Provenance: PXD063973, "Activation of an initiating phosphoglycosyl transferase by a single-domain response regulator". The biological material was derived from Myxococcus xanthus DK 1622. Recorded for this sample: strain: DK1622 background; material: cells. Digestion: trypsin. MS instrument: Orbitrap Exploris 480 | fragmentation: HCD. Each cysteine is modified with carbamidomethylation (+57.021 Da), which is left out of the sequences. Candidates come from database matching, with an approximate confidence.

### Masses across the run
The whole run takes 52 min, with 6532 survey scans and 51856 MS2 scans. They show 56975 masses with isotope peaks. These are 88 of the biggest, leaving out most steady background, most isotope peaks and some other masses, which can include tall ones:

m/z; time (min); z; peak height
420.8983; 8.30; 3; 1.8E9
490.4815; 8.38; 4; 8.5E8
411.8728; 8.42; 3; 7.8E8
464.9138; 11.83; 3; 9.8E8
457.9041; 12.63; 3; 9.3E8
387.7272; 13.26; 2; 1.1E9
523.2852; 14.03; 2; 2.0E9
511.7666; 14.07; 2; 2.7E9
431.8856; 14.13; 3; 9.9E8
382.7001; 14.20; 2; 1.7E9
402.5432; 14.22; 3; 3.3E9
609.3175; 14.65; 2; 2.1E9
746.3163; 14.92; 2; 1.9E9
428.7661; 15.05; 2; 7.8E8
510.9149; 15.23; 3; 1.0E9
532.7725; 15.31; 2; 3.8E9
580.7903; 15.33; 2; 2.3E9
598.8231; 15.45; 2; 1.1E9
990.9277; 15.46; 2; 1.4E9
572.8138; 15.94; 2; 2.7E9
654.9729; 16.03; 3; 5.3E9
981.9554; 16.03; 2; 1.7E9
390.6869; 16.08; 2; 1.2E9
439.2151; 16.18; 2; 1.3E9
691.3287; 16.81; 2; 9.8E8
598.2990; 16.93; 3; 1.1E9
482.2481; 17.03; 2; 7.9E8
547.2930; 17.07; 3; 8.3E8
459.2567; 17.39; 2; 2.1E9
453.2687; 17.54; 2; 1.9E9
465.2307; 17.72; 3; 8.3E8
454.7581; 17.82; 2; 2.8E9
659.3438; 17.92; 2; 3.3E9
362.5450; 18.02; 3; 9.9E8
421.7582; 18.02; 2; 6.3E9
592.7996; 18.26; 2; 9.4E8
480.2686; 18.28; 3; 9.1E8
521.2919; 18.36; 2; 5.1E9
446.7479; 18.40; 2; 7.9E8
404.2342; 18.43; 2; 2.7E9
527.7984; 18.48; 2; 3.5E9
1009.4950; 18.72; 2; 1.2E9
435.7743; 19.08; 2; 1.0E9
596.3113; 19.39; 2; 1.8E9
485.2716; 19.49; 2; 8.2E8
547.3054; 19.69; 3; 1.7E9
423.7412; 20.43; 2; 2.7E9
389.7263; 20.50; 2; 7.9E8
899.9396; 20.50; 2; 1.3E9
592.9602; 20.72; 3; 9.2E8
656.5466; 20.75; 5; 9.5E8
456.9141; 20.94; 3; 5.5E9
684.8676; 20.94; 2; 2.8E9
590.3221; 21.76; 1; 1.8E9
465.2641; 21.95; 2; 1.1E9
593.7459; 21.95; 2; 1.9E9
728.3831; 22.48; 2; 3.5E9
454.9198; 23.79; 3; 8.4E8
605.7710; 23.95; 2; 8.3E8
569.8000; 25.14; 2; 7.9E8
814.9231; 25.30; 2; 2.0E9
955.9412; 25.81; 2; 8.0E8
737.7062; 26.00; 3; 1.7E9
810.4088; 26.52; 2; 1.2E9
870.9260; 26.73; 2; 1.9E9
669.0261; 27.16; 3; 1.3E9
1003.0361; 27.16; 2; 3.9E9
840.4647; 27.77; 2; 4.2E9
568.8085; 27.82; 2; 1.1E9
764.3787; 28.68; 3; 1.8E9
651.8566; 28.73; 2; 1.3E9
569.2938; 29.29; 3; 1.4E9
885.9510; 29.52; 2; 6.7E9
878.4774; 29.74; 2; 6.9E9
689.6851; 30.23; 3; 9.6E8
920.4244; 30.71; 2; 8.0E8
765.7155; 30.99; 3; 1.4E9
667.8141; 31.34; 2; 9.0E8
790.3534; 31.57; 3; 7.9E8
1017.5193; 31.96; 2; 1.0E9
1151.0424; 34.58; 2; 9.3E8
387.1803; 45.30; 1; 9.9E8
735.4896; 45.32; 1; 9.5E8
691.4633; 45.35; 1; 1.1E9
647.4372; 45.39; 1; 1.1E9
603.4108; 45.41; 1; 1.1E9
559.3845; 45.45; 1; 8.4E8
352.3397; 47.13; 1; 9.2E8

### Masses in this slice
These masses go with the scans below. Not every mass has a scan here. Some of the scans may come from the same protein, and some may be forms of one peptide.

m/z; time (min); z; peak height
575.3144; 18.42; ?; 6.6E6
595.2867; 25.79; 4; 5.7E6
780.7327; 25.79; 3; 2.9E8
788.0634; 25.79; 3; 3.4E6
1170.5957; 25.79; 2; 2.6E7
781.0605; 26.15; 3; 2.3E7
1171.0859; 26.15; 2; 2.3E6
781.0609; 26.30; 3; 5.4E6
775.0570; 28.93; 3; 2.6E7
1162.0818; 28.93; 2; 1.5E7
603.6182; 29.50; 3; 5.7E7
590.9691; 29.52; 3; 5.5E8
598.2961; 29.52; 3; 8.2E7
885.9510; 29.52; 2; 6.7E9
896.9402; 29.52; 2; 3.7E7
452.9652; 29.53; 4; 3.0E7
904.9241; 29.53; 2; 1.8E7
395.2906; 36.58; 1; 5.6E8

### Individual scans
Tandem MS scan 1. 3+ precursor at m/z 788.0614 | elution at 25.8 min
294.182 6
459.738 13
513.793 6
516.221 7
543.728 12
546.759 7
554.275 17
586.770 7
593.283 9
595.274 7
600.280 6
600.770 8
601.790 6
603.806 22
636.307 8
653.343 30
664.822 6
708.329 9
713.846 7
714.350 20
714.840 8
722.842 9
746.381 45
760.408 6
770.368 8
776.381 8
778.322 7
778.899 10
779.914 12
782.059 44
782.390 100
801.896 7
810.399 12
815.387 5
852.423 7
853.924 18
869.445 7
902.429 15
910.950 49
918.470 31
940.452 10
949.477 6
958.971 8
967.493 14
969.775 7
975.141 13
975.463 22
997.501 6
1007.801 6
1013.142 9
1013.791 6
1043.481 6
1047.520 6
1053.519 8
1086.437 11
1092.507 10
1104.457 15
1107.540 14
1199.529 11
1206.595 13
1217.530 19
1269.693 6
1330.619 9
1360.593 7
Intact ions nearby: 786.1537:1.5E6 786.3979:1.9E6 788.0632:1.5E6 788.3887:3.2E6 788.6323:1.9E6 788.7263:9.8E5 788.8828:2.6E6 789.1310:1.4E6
Candidate: QQGQKEAVPVDLEPLGNDQFK, carrying a sodium ion in place of a proton (+21.982 Da) at an undetermined site (tentative)
Source protein: Biotin/lipoic acid binding domain protein (MXAN_1110, Q1DDA3), if the peptide is right
Assigned peaks: 294.182 = y2, 459.738 = y8^2, 593.283 = b11-NH3^2, 601.790 = b11^2, 708.329 = y6, 713.846 = b13-H2O^2, 714.350 = b13-NH3^2, 722.842 = b13^2, 770.368 = b7, 782.059 = parent-H2O^3, 782.390 = parent-NH3^3, 852.423 = b8-NH3, 869.445 = b8, 918.470 = y8, 949.477 = b9-NH3, 1047.520 = y9, 1053.519 = y19^2

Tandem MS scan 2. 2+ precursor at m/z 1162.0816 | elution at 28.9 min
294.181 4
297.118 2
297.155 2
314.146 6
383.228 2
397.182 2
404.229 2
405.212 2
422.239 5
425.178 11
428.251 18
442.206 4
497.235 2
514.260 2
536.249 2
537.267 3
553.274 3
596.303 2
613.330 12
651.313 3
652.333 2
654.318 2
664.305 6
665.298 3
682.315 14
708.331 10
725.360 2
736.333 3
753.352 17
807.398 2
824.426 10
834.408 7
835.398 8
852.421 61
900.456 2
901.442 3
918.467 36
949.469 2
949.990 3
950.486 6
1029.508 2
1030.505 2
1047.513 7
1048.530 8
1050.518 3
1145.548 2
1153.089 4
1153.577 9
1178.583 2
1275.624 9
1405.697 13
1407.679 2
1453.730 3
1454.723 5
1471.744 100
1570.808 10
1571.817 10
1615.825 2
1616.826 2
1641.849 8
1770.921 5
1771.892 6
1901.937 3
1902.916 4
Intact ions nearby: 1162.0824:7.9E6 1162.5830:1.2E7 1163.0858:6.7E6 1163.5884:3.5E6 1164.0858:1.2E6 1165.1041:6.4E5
Candidate: [Gln->pyro-Glu]-QQGQKEAVPVDLEPLGNDQFK (firm)
Source protein: Biotin/lipoic acid binding domain protein (MXAN_1110, Q1DDA3)
Assigned peaks: 294.181 = y2, 297.118 = b3, 314.146 = int(QGQ), 397.182 = a4, 404.229 = y3-H2O, 405.212 = y3-NH3, 422.239 = y3, 425.178 = b4, 428.251 = int(KEAV), 497.235 = int(PLGND), 536.249 = b5-NH3, 537.267 = y4, 553.274 = b5, 651.313 = y5, 654.318 = a6, 664.305 = b6-H2O, 682.315 = b6, 708.331 = y6, 725.360 = a7, 736.333 = b7-NH3, 753.352 = b7, 824.426 = a8, 834.408 = b8-H2O, 835.398 = b8-NH3, 852.421 = b8, 900.456 = y8-H2O, 901.442 = y8-NH3, 918.467 = y8, 949.469 = b9, 949.990 = y17^2, 950.486 = y17^2 M+1, 1029.508 = y9-H2O, 1030.505 = y9-H2O M+1, 1047.513 = y9, 1048.530 = b10, 1145.548 = b11-H2O, 1153.089 = parent-H2O^2, 1153.577 = parent-NH3^2, 1275.624 = y11, 1405.697 = b13, 1453.730 = y13-H2O, 1454.723 = y13-NH3, 1471.744 = y13, 1570.808 = y14, 1571.817 = y14 M+1, 1615.825 = b15, 1616.826 = b15 M+1, 1641.849 = y15, 1901.937 = b18

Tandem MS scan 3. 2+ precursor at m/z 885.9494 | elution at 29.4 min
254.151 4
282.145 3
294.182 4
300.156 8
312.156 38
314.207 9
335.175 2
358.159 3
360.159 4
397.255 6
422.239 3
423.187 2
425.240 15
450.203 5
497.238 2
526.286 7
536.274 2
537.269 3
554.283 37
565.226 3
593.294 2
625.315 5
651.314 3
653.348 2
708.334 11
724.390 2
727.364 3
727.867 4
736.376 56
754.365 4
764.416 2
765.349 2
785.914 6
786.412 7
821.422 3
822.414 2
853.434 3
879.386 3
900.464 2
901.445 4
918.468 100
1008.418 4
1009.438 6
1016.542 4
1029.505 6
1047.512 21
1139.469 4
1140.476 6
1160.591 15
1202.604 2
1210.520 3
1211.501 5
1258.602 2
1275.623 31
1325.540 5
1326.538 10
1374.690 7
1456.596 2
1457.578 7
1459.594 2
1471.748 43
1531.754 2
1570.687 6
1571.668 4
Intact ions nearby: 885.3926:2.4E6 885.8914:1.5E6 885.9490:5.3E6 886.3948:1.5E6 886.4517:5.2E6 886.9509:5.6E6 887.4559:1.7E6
Against scan 2, the neutral mass is about 552.26 Da lighter. Shared peaks include scan 2's y3, y4, y5, y6, y8, y9, y11 and y13. Moved by the same mass: that scan's b8 to 300.156 (b3 here), b13 to 853.434 (b8 here).
Candidate: EAVPVDLEPLGNDQFK (firm)
Source protein: Biotin/lipoic acid binding domain protein (MXAN_1110, Q1DDA3)
Assigned peaks: 282.145 = b3-H2O, 294.182 = y2, 300.156 = b3, 312.156 = int(PVD), 358.159 = int(DLE), 422.239 = y3, 425.240 = int(PVDL), 497.238 = int(PLGND), 537.269 = y4, 554.283 = int(PVDLE), 593.294 = b6-H2O, 651.314 = y5, 708.334 = y6, 724.390 = b7, 727.364 = y13-H2O^2, 727.867 = y13-NH3^2, 736.376 = y13^2, 785.914 = y14^2, 786.412 = y14^2 M+1, 821.422 = y7, 853.434 = b8, 900.464 = y8-H2O, 901.445 = y8-NH3, 918.468 = y8, 1029.505 = y9-H2O, 1047.512 = y9, 1160.591 = y10, 1258.602 = y11-NH3, 1275.623 = y11, 1374.690 = y12, 1471.748 = y13

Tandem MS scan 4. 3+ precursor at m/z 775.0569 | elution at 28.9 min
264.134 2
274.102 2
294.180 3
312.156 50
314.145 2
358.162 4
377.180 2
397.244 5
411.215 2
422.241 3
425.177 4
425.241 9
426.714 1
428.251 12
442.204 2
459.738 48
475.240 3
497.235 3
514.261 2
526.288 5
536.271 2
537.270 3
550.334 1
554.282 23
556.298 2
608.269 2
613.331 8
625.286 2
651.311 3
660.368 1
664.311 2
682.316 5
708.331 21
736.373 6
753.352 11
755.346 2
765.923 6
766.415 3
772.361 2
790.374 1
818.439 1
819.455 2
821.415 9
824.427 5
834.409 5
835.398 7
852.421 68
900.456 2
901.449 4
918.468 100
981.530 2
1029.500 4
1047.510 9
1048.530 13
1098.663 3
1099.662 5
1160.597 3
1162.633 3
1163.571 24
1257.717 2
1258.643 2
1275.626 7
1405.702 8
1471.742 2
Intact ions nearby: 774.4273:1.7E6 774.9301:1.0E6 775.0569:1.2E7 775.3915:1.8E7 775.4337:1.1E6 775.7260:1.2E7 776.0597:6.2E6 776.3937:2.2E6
Same neutral mass as scan 2, at another charge and at about the same time. Recurring here: scan 2's y3, y4, y5, y6, y8, y9, y11 and y13.
Candidate: [Gln->pyro-Glu]-QQGQKEAVPVDLEPLGNDQFK (firm)
Source protein: Biotin/lipoic acid binding domain protein (MXAN_1110, Q1DDA3)
Assigned peaks: 294.180 = y2, 312.156 = int(PVD), 314.145 = int(QGQ), 358.162 = int(DLE), 377.180 = b7^2, 411.215 = y7^2, 422.241 = y3, 425.177 = b4, 425.241 = int(PVDL), 426.714 = b8^2, 428.251 = int(KEAV), 459.738 = y8^2, 475.240 = b9^2, 497.235 = int(PLGND), 537.270 = y4, 554.282 = int(PVDLE), 651.311 = y5, 664.311 = b6-H2O, 682.316 = b6, 708.331 = y6, 736.373 = y13^2, 753.352 = b7, 821.415 = y7, 824.427 = a8, 834.409 = b8-H2O, 835.398 = b8-NH3, 852.421 = b8, 900.456 = y8-H2O, 901.449 = y8-NH3, 918.468 = y8, 1029.500 = y9-H2O, 1047.510 = y9, 1160.597 = y10, 1163.571 = b11, 1258.643 = b12-H2O, 1275.626 = y11, 1405.702 = b13, 1471.742 = y13

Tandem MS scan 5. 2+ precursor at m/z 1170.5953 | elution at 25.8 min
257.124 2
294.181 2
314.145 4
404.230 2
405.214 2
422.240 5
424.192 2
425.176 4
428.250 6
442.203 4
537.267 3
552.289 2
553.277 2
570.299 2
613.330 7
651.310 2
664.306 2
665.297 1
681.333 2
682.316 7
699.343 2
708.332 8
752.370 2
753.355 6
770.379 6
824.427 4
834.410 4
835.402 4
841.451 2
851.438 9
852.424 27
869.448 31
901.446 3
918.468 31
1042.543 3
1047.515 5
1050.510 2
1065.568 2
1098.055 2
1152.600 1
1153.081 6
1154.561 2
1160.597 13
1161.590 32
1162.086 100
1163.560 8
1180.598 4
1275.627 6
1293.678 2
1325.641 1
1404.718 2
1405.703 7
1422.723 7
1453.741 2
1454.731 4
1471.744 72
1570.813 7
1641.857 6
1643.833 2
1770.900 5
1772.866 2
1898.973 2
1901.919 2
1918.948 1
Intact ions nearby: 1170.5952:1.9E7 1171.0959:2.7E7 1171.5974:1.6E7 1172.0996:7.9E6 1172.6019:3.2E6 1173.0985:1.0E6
Relative to scan 4, this peptide measures about 17.03 Da heavier. Shared peaks include scan 4's y4, y5, y6, y8, y9, y10, y11 and y13. Moved by the same mass: scan 4's b4 to 442.203, b6 to 699.343, b7 to 770.379, b8 to 869.448, b11 to 1180.598.
Candidate: QQGQKEAVPVDLEPLGNDQFK (firm)
Source protein: Biotin/lipoic acid binding domain protein (MXAN_1110, Q1DDA3)
Assigned peaks: 257.124 = b2, 294.181 = y2, 314.145 = b3, 404.230 = y3-H2O, 405.214 = y3-NH3, 422.240 = y3, 424.192 = b4-H2O, 425.176 = b4-NH3, 428.250 = int(KEAV), 442.203 = b4, 537.267 = y4, 552.289 = b5-H2O, 553.277 = b5-NH3, 570.299 = b5, 651.310 = y5, 681.333 = b6-H2O, 682.316 = b6-NH3, 699.343 = b6, 708.332 = y6, 752.370 = b7-H2O, 753.355 = b7-NH3, 770.379 = b7, 841.451 = a8, 851.438 = b8-H2O, 852.424 = b8-NH3, 869.448 = b8, 901.446 = y8-NH3, 918.468 = y8, 1042.543 = y19^2, 1047.515 = y9, 1065.568 = b10, 1098.055 = y20-NH3^2, 1152.600 = a11, 1160.597 = y10, 1161.590 = parent-H2O^2, 1162.086 = parent-NH3^2, 1163.560 = b11-NH3, 1180.598 = b11, 1275.627 = y11, 1293.678 = b12, 1404.718 = b13-H2O, 1405.703 = b13-NH3, 1422.723 = b13, 1453.741 = y13-H2O, 1471.744 = y13, 1570.813 = y14, 1641.857 = y15, 1770.900 = y16, 1898.973 = y17, 1901.919 = b18-NH3, 1918.948 = b18

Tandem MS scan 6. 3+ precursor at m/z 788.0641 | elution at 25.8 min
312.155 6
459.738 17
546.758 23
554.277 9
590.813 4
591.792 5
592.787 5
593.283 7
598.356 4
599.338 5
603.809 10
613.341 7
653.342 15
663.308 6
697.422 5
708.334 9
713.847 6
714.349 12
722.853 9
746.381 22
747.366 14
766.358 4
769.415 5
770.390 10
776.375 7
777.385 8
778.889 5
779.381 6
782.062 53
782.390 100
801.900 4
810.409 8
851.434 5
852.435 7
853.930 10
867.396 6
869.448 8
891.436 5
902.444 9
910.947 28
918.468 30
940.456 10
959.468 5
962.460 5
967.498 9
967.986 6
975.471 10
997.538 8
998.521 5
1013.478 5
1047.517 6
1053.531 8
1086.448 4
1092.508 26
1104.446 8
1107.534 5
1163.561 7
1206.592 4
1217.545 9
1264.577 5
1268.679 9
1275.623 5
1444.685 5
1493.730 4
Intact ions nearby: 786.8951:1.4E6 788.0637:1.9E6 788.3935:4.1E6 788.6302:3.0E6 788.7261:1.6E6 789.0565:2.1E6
Candidate: QQGQKEAVPVDLEPLGNDQFK, carrying a sodium ion in place of a proton (+21.982 Da) at an undetermined site (tentative)
Source protein: Biotin/lipoic acid binding domain protein (MXAN_1110, Q1DDA3), if the peptide is right
Assigned peaks: 312.155 = int(PVD), 459.738 = y8^2, 590.813 = b11^2, 591.792 = y10^2, 708.334 = y6, 713.847 = b13-H2O^2, 714.349 = b13-NH3^2, 722.853 = b13^2, 747.366 = y13^2, 770.390 = b7, 782.062 = parent-H2O^3, 782.390 = parent-NH3^3, 851.434 = b8-H2O, 852.435 = b8-NH3, 869.448 = b8, 918.468 = y8, 962.460 = b18-NH3^2, 1053.531 = y19^2, 1163.561 = b11-NH3, 1444.685 = b13, 1493.730 = y13

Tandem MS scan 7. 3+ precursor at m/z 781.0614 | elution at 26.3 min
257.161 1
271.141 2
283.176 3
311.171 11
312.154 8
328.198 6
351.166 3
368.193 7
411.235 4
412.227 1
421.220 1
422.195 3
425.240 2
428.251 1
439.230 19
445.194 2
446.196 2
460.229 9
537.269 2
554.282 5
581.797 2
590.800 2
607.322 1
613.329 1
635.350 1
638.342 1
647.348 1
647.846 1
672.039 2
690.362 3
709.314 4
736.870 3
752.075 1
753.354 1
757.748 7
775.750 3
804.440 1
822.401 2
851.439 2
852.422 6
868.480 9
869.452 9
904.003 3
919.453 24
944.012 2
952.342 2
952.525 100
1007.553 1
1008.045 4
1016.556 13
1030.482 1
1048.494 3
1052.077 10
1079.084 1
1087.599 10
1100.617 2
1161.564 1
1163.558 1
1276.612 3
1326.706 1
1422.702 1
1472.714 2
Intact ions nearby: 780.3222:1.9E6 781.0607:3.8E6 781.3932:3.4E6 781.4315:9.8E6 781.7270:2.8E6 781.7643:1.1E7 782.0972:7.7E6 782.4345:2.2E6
Relative to scan 5, this peptide measures about 0.99 Da heavier. Recurring here: that scan's b8, b13 and y4. Shifted by that mass: that scan's y6 to 709.314, y8 to 919.453, y9 to 1048.494, y10 to 1161.564, y11 to 1276.612.
Candidate: QQGQKEAVPVDLEPLGN[Deamidated]DQFK (good)
Source protein: Biotin/lipoic acid binding domain protein (MXAN_1110, Q1DDA3)
Assigned peaks: 312.154 = int(PVD), 425.240 = int(PVDL), 428.251 = int(KEAV), 460.229 = y8^2, 537.269 = y4, 554.282 = int(PVDLE), 581.797 = b11-H2O^2, 590.800 = b11^2, 638.342 = b12-H2O^2, 647.348 = b12^2, 647.846 = b12^2 M+1, 709.314 = y6, 736.870 = y13^2, 753.354 = b7-NH3, 822.401 = y7, 851.439 = b8-H2O, 852.422 = b8-NH3, 869.452 = b8, 919.453 = y8, 1030.482 = y9-H2O, 1048.494 = y9, 1161.564 = y10, 1163.558 = b11-NH3, 1276.612 = y11, 1422.702 = b13, 1472.714 = y13

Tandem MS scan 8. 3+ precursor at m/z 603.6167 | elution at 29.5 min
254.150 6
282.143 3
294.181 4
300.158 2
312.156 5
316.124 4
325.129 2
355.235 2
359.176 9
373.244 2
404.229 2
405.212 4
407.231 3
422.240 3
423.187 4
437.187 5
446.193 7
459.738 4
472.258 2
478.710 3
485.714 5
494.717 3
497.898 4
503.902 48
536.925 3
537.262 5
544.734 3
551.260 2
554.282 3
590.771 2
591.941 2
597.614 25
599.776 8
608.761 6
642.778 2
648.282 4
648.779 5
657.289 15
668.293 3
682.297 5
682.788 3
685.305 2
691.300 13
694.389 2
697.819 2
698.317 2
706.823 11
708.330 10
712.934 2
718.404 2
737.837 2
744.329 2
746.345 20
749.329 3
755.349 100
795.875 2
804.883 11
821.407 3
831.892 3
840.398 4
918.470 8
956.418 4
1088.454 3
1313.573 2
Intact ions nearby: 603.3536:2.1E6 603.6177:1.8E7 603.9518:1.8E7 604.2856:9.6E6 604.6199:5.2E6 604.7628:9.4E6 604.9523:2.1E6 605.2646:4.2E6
Relative to scan 3, the neutral mass is about 37.94 Da heavier. Shared peaks include scan 3's b3, y2, y3, y4, y6 and y8. Moved by the same mass, divided by the ion's charge: scan 3's y11 to 1313.573, y13^2 to 755.349, y14^2 to 804.883.
Candidate: EAVPVDLEPLGNDQFK plus a calcium ion in place of two protons (+37.947 Da), site not determined (good)
Source protein: Biotin/lipoic acid binding domain protein (MXAN_1110, Q1DDA3)
Assigned peaks: 282.143 = b3-H2O, 294.181 = y2, 300.158 = b3, 404.229 = y3-H2O, 405.212 = y3-NH3, 422.240 = y3, 459.738 = y8^2, 503.902 = y13^3, 536.925 = y14^3, 537.262 = y4, 597.614 = parent-H2O^3, 648.282 = y11-H2O^2, 648.779 = y11-NH3^2, 657.289 = y11^2, 691.300 = y6-NH3, 697.819 = y12-H2O^2, 698.317 = y12-H2O^2 M+1, 706.823 = y12^2, 708.330 = y6, 744.329 = b7-H2O, 746.345 = y13-H2O^2, 755.349 = y13^2, 795.875 = y14-H2O^2, 804.883 = y14^2, 831.892 = y15-NH3^2, 840.398 = y15^2, 918.470 = y8, 1313.573 = y11

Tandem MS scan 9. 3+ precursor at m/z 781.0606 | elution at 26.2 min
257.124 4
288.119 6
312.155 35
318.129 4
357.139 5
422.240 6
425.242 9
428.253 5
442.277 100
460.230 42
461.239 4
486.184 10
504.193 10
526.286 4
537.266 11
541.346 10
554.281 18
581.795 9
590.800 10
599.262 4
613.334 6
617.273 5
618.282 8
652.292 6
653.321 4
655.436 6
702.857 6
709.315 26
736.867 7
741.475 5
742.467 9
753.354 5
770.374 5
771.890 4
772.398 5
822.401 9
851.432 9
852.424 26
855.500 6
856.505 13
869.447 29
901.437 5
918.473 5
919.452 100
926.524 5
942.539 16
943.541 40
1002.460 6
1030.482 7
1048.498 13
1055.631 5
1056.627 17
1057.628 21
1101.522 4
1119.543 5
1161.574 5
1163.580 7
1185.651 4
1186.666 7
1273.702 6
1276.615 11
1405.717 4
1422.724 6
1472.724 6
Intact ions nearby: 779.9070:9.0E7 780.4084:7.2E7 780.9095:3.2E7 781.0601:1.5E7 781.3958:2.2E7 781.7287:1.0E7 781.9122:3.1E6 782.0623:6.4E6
Same precursor as scan 7 and at about the same time. The peaks in common include that scan's y7, y8, y8^2, y9, y10, y11, y13 and y13^2.
Candidate: QQGQKEAVPVDLEPLGN[Deamidated]DQFK (firm)
Source protein: Biotin/lipoic acid binding domain protein (MXAN_1110, Q1DDA3)
Assigned peaks: 257.124 = b2, 312.155 = int(PVD), 422.240 = y3, 425.242 = int(PVDL), 428.253 = int(KEAV), 460.230 = y8^2, 537.266 = y4, 554.281 = int(PVDLE), 581.795 = b11-H2O^2, 590.800 = b11^2, 652.292 = y5, 702.857 = b13-H2O^2, 709.315 = y6, 736.867 = y13^2, 753.354 = b7-NH3, 770.374 = b7, 822.401 = y7, 851.432 = b8-H2O, 852.424 = b8-NH3, 869.447 = b8, 901.437 = y8-H2O, 919.452 = y8, 1030.482 = y9-H2O, 1048.498 = y9, 1161.574 = y10, 1276.615 = y11, 1422.724 = b13, 1472.724 = y13

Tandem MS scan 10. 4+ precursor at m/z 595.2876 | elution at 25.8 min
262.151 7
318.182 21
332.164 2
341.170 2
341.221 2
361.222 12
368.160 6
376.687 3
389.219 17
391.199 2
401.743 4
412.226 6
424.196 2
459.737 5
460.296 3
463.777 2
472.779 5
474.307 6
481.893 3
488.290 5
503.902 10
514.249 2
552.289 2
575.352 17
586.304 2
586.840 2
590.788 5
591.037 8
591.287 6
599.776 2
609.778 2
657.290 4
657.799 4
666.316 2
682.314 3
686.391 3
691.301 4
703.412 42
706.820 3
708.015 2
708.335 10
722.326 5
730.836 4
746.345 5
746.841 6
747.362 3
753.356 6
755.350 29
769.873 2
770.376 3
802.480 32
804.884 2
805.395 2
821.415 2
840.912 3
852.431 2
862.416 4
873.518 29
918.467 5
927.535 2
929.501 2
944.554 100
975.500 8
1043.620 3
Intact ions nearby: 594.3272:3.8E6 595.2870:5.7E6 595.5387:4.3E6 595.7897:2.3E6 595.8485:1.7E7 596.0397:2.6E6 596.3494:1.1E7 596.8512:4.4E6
Against scan 5, this peptide measures about 37.95 Da heavier. The peaks in common include scan 5's b7, y6 and y8.
Candidate: QQGQKEAVPVDLEPLGNDQFK and a calcium ion in place of two protons (+37.947 Da), position not fixed by the fragments (good)
Source protein: Biotin/lipoic acid binding domain protein (MXAN_1110, Q1DDA3)
Assigned peaks: 341.170 = b6-H2O^2, 376.687 = b7-H2O^2, 424.196 = b4-H2O, 459.737 = y8^2, 552.289 = b5-H2O, 590.788 = parent-H2O^4, 591.037 = parent-NH3^4, 591.287 = parent-NH3^4 M+1, 609.778 = b11^2, 657.290 = y11^2, 657.799 = b12-NH3^2, 666.316 = b12^2, 682.314 = b6-NH3, 691.301 = y6-NH3, 706.820 = y12^2, 708.015 = y19^3, 708.335 = y6, 722.326 = b13-NH3^2, 730.836 = b13^2, 746.345 = y13-H2O^2, 746.841 = y13-NH3^2, 753.356 = b7-NH3, 755.350 = y13^2, 770.376 = b7, 804.884 = y14^2, 821.415 = y7, 852.431 = b8-NH3, 918.467 = y8

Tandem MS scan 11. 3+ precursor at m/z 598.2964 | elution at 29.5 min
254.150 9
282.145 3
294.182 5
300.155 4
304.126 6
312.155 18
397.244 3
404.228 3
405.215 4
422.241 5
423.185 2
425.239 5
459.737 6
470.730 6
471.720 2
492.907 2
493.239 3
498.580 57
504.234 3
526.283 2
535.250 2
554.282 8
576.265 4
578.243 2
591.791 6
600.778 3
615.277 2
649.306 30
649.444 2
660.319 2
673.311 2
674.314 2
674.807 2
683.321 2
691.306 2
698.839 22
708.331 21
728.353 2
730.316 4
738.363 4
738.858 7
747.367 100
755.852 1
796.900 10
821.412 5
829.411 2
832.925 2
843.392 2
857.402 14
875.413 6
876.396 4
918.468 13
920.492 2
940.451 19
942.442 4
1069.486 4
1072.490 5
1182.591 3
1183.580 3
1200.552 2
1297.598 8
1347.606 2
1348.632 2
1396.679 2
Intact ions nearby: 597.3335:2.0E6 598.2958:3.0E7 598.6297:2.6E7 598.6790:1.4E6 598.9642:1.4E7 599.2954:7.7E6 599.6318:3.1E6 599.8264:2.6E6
Compared with scan 3, the neutral mass is about 21.98 Da heavier. Recurring here: scan 3's b3, y2, y3, y6, y7 and y8. Moved by the same mass, divided by the ion's charge: that scan's b8 to 875.413, y9 to 1069.486, y11 to 1297.598, y12 to 1396.679, y13^2 to 747.367.
Candidate: EAVPVDLEPLGNDQFK, carrying a sodium ion in place of a proton (+21.982 Da) at an undetermined site (good)
Source protein: Biotin/lipoic acid binding domain protein (MXAN_1110, Q1DDA3)
Assigned peaks: 282.145 = b3-H2O, 294.182 = y2, 300.155 = b3, 312.155 = int(PVD), 404.228 = y3-H2O, 405.215 = y3-NH3, 422.241 = y3, 425.239 = int(PVDL), 459.737 = y8^2, 498.580 = y13^3, 535.250 = y9^2, 576.265 = int(PVDLE[Cation:Na]), 591.791 = y10^2, 649.306 = y11^2, 691.306 = y6-NH3, 698.839 = y12^2, 708.331 = y6, 738.363 = y13-H2O^2, 738.858 = y13-NH3^2, 747.367 = y13^2, 796.900 = y14^2, 821.412 = y7, 857.402 = b8-H2O, 875.413 = b8, 918.468 = y8, 1069.486 = y9, 1297.598 = y11, 1396.679 = y12

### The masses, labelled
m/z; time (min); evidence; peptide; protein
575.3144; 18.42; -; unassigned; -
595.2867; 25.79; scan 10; QQGQKEAVPVDLEPLGNDQFK, carrying a calcium ion in place of two protons (+37.947 Da) at an undetermined site; Biotin/lipoic acid binding domain protein (Q1DDA3)
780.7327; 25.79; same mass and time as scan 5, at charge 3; QQGQKEAVPVDLEPLGNDQFK; Biotin/lipoic acid binding domain protein (Q1DDA3)
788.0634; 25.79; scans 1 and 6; QQGQKEAVPVDLEPLGNDQFK + a sodium ion in place of a proton (+21.982 Da) (site open) (only a guess); Biotin/lipoic acid binding domain protein (Q1DDA3), if the peptide is right
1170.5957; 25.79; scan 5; QQGQKEAVPVDLEPLGNDQFK; Biotin/lipoic acid binding domain protein (Q1DDA3)
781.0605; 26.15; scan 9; QQGQKEAVPVDLEPLGN[Deamidated]DQFK; Biotin/lipoic acid binding domain protein (Q1DDA3)
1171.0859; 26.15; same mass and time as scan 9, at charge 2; QQGQKEAVPVDLEPLGN[Deamidated]DQFK; Biotin/lipoic acid binding domain protein (Q1DDA3)
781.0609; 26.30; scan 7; QQGQKEAVPVDLEPLGN[Deamidated]DQFK; Biotin/lipoic acid binding domain protein (Q1DDA3)
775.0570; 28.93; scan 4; [Gln->pyro-Glu]-QQGQKEAVPVDLEPLGNDQFK; Biotin/lipoic acid binding domain protein (Q1DDA3)
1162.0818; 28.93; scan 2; [Gln->pyro-Glu]-QQGQKEAVPVDLEPLGNDQFK; Biotin/lipoic acid binding domain protein (Q1DDA3)
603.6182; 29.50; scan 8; EAVPVDLEPLGNDQFK, carrying a calcium ion in place of two protons (+37.947 Da) at an undetermined site; Biotin/lipoic acid binding domain protein (Q1DDA3)
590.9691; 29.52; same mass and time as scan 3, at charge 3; EAVPVDLEPLGNDQFK; Biotin/lipoic acid binding domain protein (Q1DDA3)
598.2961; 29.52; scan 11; EAVPVDLEPLGNDQFK plus a sodium ion in place of a proton (+21.982 Da), site not determined; Biotin/lipoic acid binding domain protein (Q1DDA3)
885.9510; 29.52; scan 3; EAVPVDLEPLGNDQFK; Biotin/lipoic acid binding domain protein (Q1DDA3)
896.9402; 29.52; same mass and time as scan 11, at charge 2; EAVPVDLEPLGNDQFK plus a sodium ion in place of a proton (+21.982 Da), site not determined; Biotin/lipoic acid binding domain protein (Q1DDA3)
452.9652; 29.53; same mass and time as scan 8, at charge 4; EAVPVDLEPLGNDQFK + a calcium ion in place of two protons (+37.947 Da) (site open); Biotin/lipoic acid binding domain protein (Q1DDA3)
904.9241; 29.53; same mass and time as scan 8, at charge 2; EAVPVDLEPLGNDQFK + a calcium ion in place of two protons (+37.947 Da) (site open); Biotin/lipoic acid binding domain protein (Q1DDA3)
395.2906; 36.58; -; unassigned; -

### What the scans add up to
- Scans 2, 3, 4, 5, 7, 8, 9, 10 and 11: 2 peptides of Biotin/lipoic acid binding domain protein (MXAN_1110, Q1DDA3). These scans cover residues 7-27 of its 169 residues. Scans 1 and 6 may belong here too.